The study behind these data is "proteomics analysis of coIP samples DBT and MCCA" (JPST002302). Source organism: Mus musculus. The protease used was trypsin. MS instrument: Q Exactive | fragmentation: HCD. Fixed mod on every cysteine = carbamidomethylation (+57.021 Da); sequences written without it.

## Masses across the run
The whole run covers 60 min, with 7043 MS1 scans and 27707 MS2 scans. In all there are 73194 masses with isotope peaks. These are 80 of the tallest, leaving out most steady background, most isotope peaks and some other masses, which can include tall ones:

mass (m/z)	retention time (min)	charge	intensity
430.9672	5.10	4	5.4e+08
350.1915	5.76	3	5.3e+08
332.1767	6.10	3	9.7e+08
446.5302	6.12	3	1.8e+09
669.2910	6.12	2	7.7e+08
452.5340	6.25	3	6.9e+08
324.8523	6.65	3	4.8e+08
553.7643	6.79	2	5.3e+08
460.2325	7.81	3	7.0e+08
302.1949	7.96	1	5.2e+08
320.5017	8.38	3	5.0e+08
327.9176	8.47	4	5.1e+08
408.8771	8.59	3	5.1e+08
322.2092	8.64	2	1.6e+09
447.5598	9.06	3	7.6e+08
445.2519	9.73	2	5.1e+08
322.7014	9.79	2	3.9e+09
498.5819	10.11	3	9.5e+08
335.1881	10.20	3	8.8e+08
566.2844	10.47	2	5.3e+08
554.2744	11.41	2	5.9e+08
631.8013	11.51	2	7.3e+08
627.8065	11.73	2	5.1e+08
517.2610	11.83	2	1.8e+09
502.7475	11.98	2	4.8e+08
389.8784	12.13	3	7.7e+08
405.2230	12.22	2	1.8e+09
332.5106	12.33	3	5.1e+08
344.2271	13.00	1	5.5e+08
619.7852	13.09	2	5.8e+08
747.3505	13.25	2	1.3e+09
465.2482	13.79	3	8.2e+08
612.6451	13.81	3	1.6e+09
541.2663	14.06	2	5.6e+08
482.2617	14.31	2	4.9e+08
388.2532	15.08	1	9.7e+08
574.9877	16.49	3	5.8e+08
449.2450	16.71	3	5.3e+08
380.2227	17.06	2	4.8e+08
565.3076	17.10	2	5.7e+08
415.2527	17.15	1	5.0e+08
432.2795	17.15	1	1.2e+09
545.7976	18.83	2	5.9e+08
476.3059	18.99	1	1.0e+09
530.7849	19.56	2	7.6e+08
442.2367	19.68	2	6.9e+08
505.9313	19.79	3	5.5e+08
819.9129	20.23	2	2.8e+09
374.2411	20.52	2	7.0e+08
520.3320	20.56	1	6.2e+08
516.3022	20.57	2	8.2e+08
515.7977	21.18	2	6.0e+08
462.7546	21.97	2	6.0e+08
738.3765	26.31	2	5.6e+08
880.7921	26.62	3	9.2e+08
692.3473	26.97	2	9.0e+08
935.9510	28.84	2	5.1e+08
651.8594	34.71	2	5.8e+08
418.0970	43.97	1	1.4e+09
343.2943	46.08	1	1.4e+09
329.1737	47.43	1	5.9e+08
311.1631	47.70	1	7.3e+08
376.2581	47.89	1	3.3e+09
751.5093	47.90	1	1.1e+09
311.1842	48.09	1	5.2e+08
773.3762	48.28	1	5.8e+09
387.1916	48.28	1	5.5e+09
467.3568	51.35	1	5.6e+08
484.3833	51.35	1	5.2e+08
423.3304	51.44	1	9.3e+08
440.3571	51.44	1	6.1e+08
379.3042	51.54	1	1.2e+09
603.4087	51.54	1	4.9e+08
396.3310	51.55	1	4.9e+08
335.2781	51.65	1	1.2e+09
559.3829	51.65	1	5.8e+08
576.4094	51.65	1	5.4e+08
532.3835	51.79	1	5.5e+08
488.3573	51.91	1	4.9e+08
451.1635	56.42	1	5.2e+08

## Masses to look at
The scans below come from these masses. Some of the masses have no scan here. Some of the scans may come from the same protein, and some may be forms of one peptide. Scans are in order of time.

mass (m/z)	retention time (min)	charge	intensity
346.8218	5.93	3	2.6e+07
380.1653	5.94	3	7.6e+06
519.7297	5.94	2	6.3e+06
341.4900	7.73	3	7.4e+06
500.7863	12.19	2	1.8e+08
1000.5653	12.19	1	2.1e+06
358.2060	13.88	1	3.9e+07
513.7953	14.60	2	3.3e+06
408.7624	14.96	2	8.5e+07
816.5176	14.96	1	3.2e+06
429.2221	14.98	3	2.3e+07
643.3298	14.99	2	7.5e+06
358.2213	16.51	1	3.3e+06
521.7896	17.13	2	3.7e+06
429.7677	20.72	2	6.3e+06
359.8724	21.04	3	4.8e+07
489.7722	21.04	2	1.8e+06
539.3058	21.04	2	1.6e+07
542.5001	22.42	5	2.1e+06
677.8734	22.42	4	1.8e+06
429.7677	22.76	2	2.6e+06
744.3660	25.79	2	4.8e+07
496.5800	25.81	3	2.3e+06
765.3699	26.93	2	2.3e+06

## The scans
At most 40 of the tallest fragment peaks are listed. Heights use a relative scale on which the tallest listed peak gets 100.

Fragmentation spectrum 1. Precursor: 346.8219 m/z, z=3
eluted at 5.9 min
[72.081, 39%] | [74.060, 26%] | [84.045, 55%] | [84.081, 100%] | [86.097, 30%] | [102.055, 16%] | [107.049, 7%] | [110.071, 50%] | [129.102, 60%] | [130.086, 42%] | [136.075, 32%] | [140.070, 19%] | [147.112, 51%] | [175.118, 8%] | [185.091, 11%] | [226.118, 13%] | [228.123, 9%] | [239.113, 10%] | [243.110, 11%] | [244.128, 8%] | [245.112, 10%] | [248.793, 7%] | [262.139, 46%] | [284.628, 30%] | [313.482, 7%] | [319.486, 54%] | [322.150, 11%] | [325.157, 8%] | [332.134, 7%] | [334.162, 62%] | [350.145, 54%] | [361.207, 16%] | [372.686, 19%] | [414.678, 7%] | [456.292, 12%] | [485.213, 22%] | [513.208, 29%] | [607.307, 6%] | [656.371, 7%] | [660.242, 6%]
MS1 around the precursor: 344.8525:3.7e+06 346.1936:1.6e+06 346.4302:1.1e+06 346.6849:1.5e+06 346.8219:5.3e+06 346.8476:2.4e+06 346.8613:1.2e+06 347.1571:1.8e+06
Explained peaks: y1 +K (147.112); y1^2 (74.060); y2 +D (262.139); y3 +V (361.207); y1-H2O (129.102); y1-NH3 (130.086); y2-H2O (244.128); y2-NH3 (245.112); y5-CH4SO (607.307); b3-H2O (350.145); b4-H2O (513.208); b5-H2O (660.242); a1 (102.055); TH internal (239.113); imm. V (72.081); imm. E-H2O (84.045); imm. K-NH3 (84.081); imm. H (110.071); imm. Y (136.075)
Top hit: ETHYM[Oxidation]VDK
How sure: probable, 90%
Alternatives: none in contention
Protein: Titin (Ttn, A2ASS6)

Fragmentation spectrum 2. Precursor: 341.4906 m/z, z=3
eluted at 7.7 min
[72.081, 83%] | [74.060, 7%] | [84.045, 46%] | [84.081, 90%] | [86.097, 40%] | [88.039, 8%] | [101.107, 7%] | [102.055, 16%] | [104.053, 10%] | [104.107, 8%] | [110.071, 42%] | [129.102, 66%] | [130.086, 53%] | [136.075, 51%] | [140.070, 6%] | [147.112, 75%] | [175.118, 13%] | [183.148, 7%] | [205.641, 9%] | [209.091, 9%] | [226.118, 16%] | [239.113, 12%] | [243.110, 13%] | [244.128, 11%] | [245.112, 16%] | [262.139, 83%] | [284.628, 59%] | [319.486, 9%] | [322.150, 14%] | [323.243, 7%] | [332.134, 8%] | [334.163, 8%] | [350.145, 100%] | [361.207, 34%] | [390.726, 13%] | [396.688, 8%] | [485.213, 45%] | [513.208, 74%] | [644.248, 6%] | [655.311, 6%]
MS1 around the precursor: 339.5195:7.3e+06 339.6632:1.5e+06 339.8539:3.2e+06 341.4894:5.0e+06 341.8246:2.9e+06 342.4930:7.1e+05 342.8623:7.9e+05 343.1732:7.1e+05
Relative to scan 1, this peptide measures about 15.99 Da lighter. Shared peaks include that scan's y1, y1^2, y2 and y3.
Explained peaks: y1 +K (147.112); y1^2 (74.060); y2 +D (262.139); y3 +V (361.207); y5 +YM (655.311); y6^2 +H (396.688); y1-H2O (129.102); y1-NH3 (130.086); y2-H2O (244.128); y2-NH3 (245.112); b3-H2O (350.145); b4-H2O (513.208); b5-H2O (644.248); a1 (102.055); TH internal (239.113); imm. V (72.081); imm. E-H2O (84.045); imm. K-NH3 (84.081); imm. D (88.039); imm. K (101.107); imm. M (104.053); imm. H (110.071); imm. Y (136.075)
Top hit: ETHYMVDK
How sure: confident, 99%
Alternatives: none in contention
Protein: Titin (Ttn, A2ASS6)

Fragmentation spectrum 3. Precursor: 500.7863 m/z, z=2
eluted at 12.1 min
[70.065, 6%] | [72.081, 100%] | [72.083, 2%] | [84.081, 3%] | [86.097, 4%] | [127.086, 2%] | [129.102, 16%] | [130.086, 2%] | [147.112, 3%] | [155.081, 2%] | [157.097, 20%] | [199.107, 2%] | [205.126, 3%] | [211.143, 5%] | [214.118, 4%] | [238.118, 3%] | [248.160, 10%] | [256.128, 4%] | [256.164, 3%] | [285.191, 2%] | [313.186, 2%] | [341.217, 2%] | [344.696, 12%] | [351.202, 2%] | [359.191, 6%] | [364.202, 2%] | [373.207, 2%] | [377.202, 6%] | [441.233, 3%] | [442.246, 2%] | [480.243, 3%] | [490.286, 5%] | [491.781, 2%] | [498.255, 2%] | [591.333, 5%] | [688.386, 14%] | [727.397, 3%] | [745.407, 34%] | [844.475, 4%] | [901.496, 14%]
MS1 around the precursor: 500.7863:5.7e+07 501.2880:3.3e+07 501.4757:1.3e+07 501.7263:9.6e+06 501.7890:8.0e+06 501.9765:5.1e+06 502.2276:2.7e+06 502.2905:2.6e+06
Explained peaks: y1 +K (147.112); y2 +T (248.160); y3 +E (377.202); y4 +I (490.286); y5 +T (591.333); y6 +P (688.386); y6^2 (344.696); y7 +G (745.407); y7^2 (373.207); y8 +V (844.475); y9 +G (901.496); b2 +VG (157.097); b3 +V (256.164); b4 +G (313.186); y1-NH3 (130.086); y3-H2O (359.191); y7-H2O (727.397); y7-H2O^2 (364.202); y9-H2O^2 (442.246); a2 (129.102); a4 (285.191); precursor-H2O^2 (491.781); GP-CO internal (127.086); GP internal (155.081); PT internal (199.107); GVG internal (214.118); GPT-H2O internal (238.118); GPT internal (256.128); PTIE internal (441.233); imm. P (70.065); imm. V (72.081); imm. K-NH3 (84.081); imm. L/I (86.097)
Top hit: VGVGPTIETK
How sure: confident, 99%
Alternatives: none in contention
Protein: Titin (Ttn, A2ASS6)

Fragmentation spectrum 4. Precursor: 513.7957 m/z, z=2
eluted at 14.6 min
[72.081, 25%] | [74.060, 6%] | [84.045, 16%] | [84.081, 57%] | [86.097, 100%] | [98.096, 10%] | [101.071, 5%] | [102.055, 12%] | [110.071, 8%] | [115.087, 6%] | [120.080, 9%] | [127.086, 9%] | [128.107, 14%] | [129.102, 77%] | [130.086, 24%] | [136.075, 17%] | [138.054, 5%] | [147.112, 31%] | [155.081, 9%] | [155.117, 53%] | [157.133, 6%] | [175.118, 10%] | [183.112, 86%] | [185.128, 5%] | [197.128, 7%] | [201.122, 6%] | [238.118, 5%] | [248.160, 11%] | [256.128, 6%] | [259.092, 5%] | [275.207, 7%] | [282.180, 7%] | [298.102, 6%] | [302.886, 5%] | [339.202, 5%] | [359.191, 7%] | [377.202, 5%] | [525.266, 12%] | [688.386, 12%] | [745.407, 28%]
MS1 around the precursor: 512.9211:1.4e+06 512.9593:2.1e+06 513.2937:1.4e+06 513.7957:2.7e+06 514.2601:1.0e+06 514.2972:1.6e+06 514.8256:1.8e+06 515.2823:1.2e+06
Compared with scan 3, the neutral mass is about 26.02 Da heavier. The peaks in common include scan 3's y1, y2, y3, y6 and y7. Shifted by that mass: scan 3's b2 to 183.112, b3 to 282.180, b4 to 339.202.
Explained peaks: y1 +K (147.112); y2 +T (248.160); y3 +E (377.202); y6 +PTI (688.386); y7 +G (745.407); b2 +[Delta:H(2)C(2)]-VG (183.112); b3 +V (282.180); b4 +G (339.202); y1-H2O (129.102); y1-NH3 (130.086); y3-H2O (359.191); a1 (98.096); a2 (155.117); GP-CO internal (127.086); GP internal (155.081); GPT-H2O internal (238.118); GPT internal (256.128); imm. V (72.081); imm. T (74.060); imm. E-H2O (84.045); imm. K-NH3 (84.081); imm. L/I (86.097); imm. E (102.055)
Top hit: [Delta:H(2)C(2)]-VGVGPTIETK
How sure: probable, 85%
Alternatives: none in contention
Protein: Titin (Ttn, A2ASS6)

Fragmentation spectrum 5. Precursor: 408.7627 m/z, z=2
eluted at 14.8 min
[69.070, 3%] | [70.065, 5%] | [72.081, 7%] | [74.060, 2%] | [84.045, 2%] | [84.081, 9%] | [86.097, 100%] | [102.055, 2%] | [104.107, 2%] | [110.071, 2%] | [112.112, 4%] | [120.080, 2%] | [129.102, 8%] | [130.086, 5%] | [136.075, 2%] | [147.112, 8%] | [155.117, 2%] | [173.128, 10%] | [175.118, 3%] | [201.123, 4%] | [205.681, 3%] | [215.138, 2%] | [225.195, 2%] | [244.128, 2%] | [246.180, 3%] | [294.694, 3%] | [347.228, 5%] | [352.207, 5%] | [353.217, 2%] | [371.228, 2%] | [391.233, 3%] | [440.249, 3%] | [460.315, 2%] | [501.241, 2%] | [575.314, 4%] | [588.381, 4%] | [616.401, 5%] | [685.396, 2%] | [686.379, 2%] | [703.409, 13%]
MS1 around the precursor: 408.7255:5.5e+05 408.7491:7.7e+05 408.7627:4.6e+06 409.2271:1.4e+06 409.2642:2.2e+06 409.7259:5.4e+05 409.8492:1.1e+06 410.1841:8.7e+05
Explained peaks: y1 +K (147.112); y2 +V (246.180); y3 +T (347.228); y4 +L (460.315); y6 +GV (616.401); b2 +LS (201.123); y1-H2O (129.102); y1-NH3 (130.086); a2 (173.128); LT internal (215.138); SGV internal (244.128); GVLT internal (371.228); imm. V (72.081); imm. T (74.060); imm. K-NH3 (84.081); imm. L/I (86.097)
Top hit: LSGVLTVK
How sure: confident, 99%
Alternatives: none in contention
Protein: Titin (Ttn, A2ASS6)

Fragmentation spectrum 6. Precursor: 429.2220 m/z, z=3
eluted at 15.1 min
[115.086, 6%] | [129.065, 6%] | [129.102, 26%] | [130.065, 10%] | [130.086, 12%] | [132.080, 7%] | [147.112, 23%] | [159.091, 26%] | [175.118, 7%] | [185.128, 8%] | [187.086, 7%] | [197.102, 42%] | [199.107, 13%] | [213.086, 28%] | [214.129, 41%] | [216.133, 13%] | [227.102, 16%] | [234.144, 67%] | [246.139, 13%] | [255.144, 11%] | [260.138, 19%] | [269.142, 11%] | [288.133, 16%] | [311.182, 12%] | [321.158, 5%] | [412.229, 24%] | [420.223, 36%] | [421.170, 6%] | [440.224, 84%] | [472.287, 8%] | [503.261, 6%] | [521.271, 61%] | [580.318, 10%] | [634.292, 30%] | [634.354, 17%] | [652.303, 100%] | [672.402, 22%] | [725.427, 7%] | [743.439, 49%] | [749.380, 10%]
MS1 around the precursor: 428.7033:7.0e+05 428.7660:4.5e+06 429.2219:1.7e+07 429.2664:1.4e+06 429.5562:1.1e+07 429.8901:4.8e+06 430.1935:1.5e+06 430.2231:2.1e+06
Explained peaks: y1 +K (147.112); y2 +S (234.144); y3 +W (420.223); y4 +T (521.271); y5 +I (634.354); y6 +D (749.380); b2 +GR (214.129); b3 +P (311.182); b4 +E (440.224); b5^2 +P (269.142); b6 +D (652.303); y1-H2O (129.102); y1-NH3 (130.086); y2-H2O (216.133); y4-H2O (503.261); b2-NH3 (197.102); b5-H2O^2 (260.138); b6-H2O (634.292); a4 (412.229); PE-CO internal (199.107); PD internal (213.086); PE internal (227.102); TW internal (288.133); imm. W (159.091)
Top hit: GRPEPDITWSK
How sure: confident, 99%
Alternatives: none in contention
Protein: Titin (Ttn, A2ASS6)

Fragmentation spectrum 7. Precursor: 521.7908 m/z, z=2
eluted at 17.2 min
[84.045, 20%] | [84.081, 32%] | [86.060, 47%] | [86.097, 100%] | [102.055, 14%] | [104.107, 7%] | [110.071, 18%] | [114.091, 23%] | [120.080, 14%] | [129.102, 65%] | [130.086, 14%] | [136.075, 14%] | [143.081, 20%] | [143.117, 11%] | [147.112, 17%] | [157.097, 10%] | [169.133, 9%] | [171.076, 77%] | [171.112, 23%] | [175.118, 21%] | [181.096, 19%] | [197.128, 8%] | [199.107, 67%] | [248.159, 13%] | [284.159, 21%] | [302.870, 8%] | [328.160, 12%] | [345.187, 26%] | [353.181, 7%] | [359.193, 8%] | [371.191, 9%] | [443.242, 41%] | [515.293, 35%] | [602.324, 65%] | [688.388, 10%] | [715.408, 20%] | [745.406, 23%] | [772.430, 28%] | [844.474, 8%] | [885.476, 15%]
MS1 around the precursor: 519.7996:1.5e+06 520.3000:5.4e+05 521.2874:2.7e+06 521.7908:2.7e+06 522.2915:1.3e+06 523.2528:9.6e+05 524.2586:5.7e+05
Compared with scan 3, the neutral mass is about 42.01 Da heavier. Shared peaks include that scan's y1, y2, y6, y7 and y8. Shifted by that mass: scan 3's b2 to 199.107.
Explained peaks: y1 +K (147.112); y2 +T (248.159); y6 (688.388); y7 +G (745.406); y8 +V (844.474); b2 +[Acetyl]-VG (199.107); y1-H2O (129.102); y1-NH3 (130.086); y3-H2O (359.193); b2-H2O (181.096); a1 (114.091); a2 (171.112); imm. E-H2O (84.045); imm. K-NH3 (84.081); imm. L/I (86.097); imm. E (102.055)
Top hit: [Acetyl]-VGVGPTIETK
How sure: probable, 85%
Alternatives: none in contention
Protein: Titin (Ttn, A2ASS6)

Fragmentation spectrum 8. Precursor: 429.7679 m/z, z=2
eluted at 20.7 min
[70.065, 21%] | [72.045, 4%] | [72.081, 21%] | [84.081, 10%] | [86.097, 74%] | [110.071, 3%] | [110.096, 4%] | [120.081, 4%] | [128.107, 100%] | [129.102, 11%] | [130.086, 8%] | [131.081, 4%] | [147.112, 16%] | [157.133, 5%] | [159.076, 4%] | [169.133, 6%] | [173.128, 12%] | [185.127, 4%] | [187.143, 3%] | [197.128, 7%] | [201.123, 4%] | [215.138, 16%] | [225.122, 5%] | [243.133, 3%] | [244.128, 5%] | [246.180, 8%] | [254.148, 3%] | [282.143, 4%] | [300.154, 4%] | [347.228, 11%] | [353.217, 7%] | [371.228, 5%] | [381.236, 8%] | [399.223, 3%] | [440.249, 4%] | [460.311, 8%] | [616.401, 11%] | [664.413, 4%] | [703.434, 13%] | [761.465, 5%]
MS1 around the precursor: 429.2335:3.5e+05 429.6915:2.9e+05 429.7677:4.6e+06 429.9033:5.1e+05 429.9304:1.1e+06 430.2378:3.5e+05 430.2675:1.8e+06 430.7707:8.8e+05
Compared with scan 5, this peptide measures about 42.01 Da heavier. Shared peaks include scan 5's y1, y2, y3, y4 and y6. Shifted by that mass: that scan's b2 to 243.133.
Explained peaks: y1 +K (147.112); y2 +V (246.180); y3 +T (347.228); y4 +L (460.311); y6 +GV (616.401); y7 +S (703.434); b2 +[Acetyl]-LS (243.133); b3 +G (300.154); b4 +V (399.223); y1-H2O (129.102); y1-NH3 (130.086); b2-H2O (225.122); b3-H2O (282.143); a1 (128.107); a2 (215.138); a4 (371.228); TV-CO internal (173.128); TV internal (201.123); SGV internal (244.128); imm. V (72.081); imm. K-NH3 (84.081); imm. L/I (86.097)
Top hit: [Acetyl]-LSGVLTVK
How sure: probable, 90%
Alternatives: none in contention
Protein: Titin (Ttn, A2ASS6)

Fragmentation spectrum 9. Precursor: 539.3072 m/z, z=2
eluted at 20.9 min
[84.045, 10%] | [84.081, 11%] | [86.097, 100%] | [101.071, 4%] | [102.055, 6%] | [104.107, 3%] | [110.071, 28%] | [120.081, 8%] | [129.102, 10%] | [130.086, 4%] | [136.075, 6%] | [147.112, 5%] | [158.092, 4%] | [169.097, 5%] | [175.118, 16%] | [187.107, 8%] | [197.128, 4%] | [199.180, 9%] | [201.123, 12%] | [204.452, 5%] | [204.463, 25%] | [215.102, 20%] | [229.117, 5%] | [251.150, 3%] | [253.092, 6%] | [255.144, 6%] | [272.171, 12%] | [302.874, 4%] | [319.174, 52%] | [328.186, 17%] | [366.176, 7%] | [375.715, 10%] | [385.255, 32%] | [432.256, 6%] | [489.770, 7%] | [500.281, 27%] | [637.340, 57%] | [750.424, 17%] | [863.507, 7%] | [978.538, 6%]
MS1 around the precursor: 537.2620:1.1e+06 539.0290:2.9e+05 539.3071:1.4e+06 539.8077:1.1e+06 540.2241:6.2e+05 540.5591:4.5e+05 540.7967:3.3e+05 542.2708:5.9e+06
Explained peaks: y1 +R (175.118); y2 +P (272.171); y3 +L (385.255); y4 +D (500.281); y5 +H (637.340); y5^2 (319.174); y6 +I (750.424); y6^2 (375.715); y7 +L (863.507); y7^2 (432.256); y8 +D (978.538); y8^2 (489.770); b2 +VD (215.102); b3 +L (328.186); y1-NH3 (158.092); y2-NH3 (255.144); a2 (187.107); DL-CO internal (201.123); DL internal (229.117); IH internal (251.150); HD internal (253.092); IHD internal (366.176); imm. L/I (86.097); imm. H (110.071)
Top hit: VDLIHDLPR
How sure: confident, 99%
Alternatives: none in contention
Protein: Titin (Ttn, A2ASS6)

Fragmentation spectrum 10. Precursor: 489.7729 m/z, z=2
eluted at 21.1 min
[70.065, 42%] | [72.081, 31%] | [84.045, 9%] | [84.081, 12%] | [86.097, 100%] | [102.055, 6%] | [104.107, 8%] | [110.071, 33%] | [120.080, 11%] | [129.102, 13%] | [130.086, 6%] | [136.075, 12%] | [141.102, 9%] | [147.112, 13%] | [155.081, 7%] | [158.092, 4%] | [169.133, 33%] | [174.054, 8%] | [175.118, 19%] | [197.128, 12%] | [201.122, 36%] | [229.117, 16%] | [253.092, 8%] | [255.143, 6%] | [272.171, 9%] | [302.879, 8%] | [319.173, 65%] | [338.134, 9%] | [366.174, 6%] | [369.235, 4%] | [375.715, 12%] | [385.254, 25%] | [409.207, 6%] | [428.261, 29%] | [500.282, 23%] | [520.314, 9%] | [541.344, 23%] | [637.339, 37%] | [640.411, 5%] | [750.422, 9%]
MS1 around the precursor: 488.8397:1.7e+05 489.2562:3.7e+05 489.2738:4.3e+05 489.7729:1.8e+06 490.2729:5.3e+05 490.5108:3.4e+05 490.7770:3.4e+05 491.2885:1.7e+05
Compared with scan 9, this peptide measures about 99.07 Da lighter. The two peak together, so the shorter may have broken off the longer in the ion source. The peaks in common include that scan's y1, y2, y3, y4, y5, y5^2, y6 and y6^2. Moved by the same mass: that scan's b3 to 229.117 (b2 here).
Explained peaks: y1 +R (175.118); y2 +P (272.171); y3 +L (385.254); y4 +D (500.282); y5 +H (637.339); y5^2 (319.173); y6 +I (750.422); y6^2 (375.715); b2 +DL (229.117); y1-NH3 (158.092); y2-NH3 (255.143); a2 (201.122); HD internal (253.092); IHD internal (366.174); imm. P (70.065); imm. L/I (86.097); imm. H (110.071)
Top hit: DLIHDLPR
How sure: confident, 99%
Alternatives: none in contention
Protein: Titin (Ttn, A2ASS6)

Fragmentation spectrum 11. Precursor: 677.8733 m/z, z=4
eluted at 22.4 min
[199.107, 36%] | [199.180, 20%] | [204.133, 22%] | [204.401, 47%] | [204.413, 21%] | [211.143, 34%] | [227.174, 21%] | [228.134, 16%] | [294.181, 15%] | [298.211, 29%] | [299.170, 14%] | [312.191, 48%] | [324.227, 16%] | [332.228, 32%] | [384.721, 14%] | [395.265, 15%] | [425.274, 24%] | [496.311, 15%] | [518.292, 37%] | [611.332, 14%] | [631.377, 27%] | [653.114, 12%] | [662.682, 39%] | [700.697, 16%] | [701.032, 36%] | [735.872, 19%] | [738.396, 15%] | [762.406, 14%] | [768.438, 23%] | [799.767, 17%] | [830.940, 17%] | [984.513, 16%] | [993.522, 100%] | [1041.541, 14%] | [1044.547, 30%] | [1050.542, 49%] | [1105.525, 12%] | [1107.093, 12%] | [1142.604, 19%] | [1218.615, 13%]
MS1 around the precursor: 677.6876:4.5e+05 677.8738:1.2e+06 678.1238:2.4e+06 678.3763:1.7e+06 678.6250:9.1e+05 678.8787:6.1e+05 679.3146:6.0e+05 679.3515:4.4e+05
Explained peaks: y2 +GK (204.133); y3 +K (332.228); y5 +AD (518.292); y6 +I (631.377); y7 +H (768.438); y7^2 (384.721); y11^2 (611.332); y15^2 (830.940); y18^2 +PID (993.522); y18^3 (662.682); y19^2 +N (1050.542); y19^3 (700.697); y20^2 +I (1107.093); y20^3 (738.396); y21^2 +A (1142.604); y22^3 +L (799.767); b2 +TP (199.107); b3 +I (312.191); b4 +L (425.274); b5 +A (496.311); y18-H2O^2 (984.513); y19-H2O^2 (1041.541); b3-H2O (294.181); IL-CO internal (199.180); PI internal (211.143); IL internal (227.174); IN internal (228.134); ILA internal (298.211); AIN internal (299.170); PIL internal (324.227); PILA internal (395.265); y19^3 isotope (701.032)
Top hit: TPILAINPIDRPGEPENLHIADKGK
How sure: confident, 99%
Alternatives: none in contention
Protein: Titin (Ttn, A2ASS6)

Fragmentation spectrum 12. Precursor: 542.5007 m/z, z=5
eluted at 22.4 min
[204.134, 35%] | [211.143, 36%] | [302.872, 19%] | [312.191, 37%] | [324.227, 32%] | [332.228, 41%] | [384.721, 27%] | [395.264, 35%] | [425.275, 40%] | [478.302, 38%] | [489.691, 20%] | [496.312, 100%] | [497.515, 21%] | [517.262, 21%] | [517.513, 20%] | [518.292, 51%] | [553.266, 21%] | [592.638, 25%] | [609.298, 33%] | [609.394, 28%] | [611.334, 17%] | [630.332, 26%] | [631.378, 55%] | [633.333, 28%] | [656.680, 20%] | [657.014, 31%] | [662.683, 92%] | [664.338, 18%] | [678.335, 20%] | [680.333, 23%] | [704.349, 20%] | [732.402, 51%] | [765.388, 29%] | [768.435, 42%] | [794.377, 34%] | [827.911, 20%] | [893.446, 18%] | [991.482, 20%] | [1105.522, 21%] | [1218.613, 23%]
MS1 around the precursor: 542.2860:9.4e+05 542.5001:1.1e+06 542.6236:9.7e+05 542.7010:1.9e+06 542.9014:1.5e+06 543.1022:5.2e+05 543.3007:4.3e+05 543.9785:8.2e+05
Same neutral mass as scan 11, in a different charge state and at about the same time. Recurring here: scan 11's y2, y3, y5, y6, y7, y7^2, y11^2 and y18^3.
Explained peaks: y2 +GK (204.134); y3 +K (332.228); y5 +AD (518.292); y6 +I (631.378); y7 +H (768.435); y7^2 (384.721); y11^2 (611.334); y16^3 (592.638); y17^3 +I (630.332); y18^3 +P (662.683); b3 +TPI (312.191); b4 +L (425.275); b5 +A (496.312); b6 +I (609.394); b5-H2O (478.302); PI internal (211.143); PIL internal (324.227); PILA internal (395.264)
Top hit: TPILAINPIDRPGEPENLHIADKGK
How sure: confident, 99%
Alternatives: none in contention
Protein: Titin (Ttn, A2ASS6)
Likely interfering peptide: FRDTIVVNAGETFR (3+), giving y5 (609.298); b5 (633.333); y6 (680.333); b6 (732.402); y7 (794.377); y8 (893.446)

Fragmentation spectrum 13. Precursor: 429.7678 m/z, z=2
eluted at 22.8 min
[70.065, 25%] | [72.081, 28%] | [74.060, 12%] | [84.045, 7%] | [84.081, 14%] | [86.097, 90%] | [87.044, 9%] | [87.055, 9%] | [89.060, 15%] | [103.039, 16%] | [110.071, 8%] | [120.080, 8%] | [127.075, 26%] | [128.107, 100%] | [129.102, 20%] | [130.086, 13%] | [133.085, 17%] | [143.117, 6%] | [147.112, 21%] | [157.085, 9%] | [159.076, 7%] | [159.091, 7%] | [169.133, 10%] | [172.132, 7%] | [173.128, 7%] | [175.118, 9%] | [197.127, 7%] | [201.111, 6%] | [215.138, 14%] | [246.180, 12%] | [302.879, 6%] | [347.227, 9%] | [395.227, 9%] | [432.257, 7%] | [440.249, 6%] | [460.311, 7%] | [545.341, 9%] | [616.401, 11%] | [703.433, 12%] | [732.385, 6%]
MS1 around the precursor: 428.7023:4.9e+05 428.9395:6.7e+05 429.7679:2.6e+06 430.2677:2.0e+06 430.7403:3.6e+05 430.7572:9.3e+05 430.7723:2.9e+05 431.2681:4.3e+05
The same precursor as scan 8, but 2 min later. Recurring here: that scan's y1, y2, y3, y4, y6 and y7.
Explained peaks: y1 +K (147.112); y2 +V (246.180); y3 +T (347.227); y4 +L (460.311); y6 +GV (616.401); y7 +S (703.433); y1-H2O (129.102); y1-NH3 (130.086); a1 (128.107); a2 (215.138); imm. V (72.081); imm. T (74.060); imm. K-NH3 (84.081); imm. L/I (86.097)
Top hit: [Acetyl]-LSGVLTVK
How sure: probable, 90%
Alternatives: none in contention
Protein: Titin (Ttn, A2ASS6)

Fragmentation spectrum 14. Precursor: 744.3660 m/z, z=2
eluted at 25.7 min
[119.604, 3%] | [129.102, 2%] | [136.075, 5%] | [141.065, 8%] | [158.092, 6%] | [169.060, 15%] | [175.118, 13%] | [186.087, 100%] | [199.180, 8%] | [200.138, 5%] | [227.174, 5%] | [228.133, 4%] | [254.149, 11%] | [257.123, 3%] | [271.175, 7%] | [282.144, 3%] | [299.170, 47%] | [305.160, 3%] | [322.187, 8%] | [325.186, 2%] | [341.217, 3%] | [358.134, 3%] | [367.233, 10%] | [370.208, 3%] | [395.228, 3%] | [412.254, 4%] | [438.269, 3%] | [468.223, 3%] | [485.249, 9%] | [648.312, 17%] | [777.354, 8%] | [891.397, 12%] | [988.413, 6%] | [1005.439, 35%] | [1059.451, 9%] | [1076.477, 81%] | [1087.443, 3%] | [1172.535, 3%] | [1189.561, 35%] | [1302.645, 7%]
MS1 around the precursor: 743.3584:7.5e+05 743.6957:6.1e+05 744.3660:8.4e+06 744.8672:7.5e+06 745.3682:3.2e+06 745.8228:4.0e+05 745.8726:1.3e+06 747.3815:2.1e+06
Explained peaks: y1 +R (175.118); y2 +F (322.187); y3 +Y (485.249); y4 +Y (648.312); y5 +E (777.354); y6 +N (891.397); y7 +N (1005.439); y8 +A (1076.477); y9 +L (1189.561); y10 +L (1302.645); b2 +AN (186.087); b3 +L (299.170); b4 +L (412.254); y2-NH3 (305.160); y3-NH3 (468.223); y7-NH3 (988.413); y8-NH3 (1059.451); y9-NH3 (1172.535); b2-NH3 (169.060); b3-NH3 (282.144); b4-NH3 (395.228); a2 (158.092); a3 (271.175); LL-CO internal (199.180); NL-CO internal (200.138); LL internal (227.174); NL internal (228.133); NLL internal (341.217); NNE internal (358.134); imm. Y (136.075)
Top hit: ANLLANNEYYFR
How sure: confident, 99%
Alternatives: none in contention
Protein: Titin (Ttn, A2ASS6)

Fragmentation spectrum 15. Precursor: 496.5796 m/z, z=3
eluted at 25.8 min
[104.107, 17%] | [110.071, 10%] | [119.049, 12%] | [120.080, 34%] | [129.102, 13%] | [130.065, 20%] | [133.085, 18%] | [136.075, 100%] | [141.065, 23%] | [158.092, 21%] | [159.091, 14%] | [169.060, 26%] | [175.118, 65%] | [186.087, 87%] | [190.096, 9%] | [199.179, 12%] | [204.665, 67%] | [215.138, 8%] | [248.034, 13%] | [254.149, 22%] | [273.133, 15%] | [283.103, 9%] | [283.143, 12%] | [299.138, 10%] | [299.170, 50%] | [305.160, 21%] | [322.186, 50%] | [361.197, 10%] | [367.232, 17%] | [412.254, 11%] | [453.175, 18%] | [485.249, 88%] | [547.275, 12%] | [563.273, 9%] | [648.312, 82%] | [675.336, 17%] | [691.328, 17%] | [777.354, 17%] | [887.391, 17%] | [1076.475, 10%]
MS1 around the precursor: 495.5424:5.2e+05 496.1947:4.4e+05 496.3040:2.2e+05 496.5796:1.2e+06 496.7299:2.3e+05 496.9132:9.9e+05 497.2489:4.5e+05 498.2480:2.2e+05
The same neutral mass as scan 14, in a different charge state and at about the same time. The peaks in common include that scan's b3, b4, y1, y2, y3, y4, y5 and y8.
Explained peaks: y1 +R (175.118); y2 +F (322.186); y3 +Y (485.249); y4 +Y (648.312); y5 +E (777.354); y8 +ANN (1076.475); b2 +AN (186.087); b3 +L (299.170); b4 +L (412.254); y2-NH3 (305.160); b2-NH3 (169.060); a2 (158.092); imm. F (120.080); imm. Y (136.075)
Top hit: ANLLANNEYYFR
How sure: confident, 99%
Alternatives: none in contention
Protein: Titin (Ttn, A2ASS6)

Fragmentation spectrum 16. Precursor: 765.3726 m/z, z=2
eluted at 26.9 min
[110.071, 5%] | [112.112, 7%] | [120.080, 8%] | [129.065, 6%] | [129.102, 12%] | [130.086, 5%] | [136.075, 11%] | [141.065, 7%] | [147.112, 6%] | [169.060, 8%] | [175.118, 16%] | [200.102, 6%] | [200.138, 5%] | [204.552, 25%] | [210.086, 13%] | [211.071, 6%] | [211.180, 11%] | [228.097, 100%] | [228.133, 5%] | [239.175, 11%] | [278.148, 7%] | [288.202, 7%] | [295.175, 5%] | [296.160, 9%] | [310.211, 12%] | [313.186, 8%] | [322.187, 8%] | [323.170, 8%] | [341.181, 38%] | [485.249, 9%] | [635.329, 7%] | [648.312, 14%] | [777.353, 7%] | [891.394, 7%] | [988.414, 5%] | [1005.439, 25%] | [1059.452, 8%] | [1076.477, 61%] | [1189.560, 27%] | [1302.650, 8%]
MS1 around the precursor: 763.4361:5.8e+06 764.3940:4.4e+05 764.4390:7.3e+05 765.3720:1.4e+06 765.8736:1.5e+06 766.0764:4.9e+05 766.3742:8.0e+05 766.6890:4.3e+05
Against scan 14, this peptide measures about 42.01 Da heavier. Shared peaks include scan 14's y3, y4, y5, y6, y7, y8, y9 and y10. Shifted by that mass: that scan's b2 to 228.097, b3 to 341.181.
Explained peaks: y1 +R (175.118); y2 +F (322.187); y3 +Y (485.249); y4 +Y (648.312); y5 +E (777.353); y6 +N (891.394); y7 +N (1005.439); y8 +A (1076.477); y9 +L (1189.560); y10 +L (1302.650); b2 +[Acetyl]-AN (228.097); b3 +L (341.181); y7-NH3 (988.414); y8-NH3 (1059.452); b2-H2O (210.086); b2-NH3 (211.071); b3-H2O (323.170); a2 (200.102); a3 (313.186); NL-CO internal (200.138); NL internal (228.133); imm. F (120.080); imm. Y (136.075)
Top hit: [Acetyl]-ANLLANNEYYFR
How sure: likely, 75%
Alternatives: none in contention
Protein: Titin (Ttn, A2ASS6), if the peptide is right

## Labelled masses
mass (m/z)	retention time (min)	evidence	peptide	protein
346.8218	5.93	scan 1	ETHYM[Oxidation]VDK	Ttn
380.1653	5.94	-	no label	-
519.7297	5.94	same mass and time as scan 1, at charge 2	ETHYM[Oxidation]VDK	Ttn
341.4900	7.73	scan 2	ETHYMVDK	Ttn
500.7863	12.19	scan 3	VGVGPTIETK	Ttn
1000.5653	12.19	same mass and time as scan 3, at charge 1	VGVGPTIETK	Ttn
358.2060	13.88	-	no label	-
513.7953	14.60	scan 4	[Delta:H(2)C(2)]-VGVGPTIETK	Ttn
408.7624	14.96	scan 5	LSGVLTVK	Ttn
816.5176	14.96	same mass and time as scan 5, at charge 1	LSGVLTVK	Ttn
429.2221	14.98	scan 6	GRPEPDITWSK	Ttn
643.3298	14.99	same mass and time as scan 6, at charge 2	GRPEPDITWSK	Ttn
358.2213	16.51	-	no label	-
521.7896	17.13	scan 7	[Acetyl]-VGVGPTIETK	Ttn
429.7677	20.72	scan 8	[Acetyl]-LSGVLTVK	Ttn
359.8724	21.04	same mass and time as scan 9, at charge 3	VDLIHDLPR	Ttn
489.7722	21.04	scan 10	DLIHDLPR	Ttn
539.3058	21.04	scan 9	VDLIHDLPR	Ttn
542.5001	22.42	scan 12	TPILAINPIDRPGEPENLHIADKGK	Ttn
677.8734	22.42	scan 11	TPILAINPIDRPGEPENLHIADKGK	Ttn
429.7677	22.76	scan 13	[Acetyl]-LSGVLTVK	Ttn
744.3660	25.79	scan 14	ANLLANNEYYFR	Ttn
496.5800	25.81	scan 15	ANLLANNEYYFR	Ttn
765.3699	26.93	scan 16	[Acetyl]-ANLLANNEYYFR (uncertain)	Ttn, if the peptide is right

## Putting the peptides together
- Scans 1, 2, 3, 4, 5, 6, 7, 8, 9, 10, 11, 12, 13, 14 and 15: 8 peptides of Titin (Ttn, A2ASS6). These scans cover residues 19723-19733, 19744-19752, 19851-19862, 19869-19903, 19946-19953 and 19996-20003 of its 35213 residues. Scan 16 may belong here too.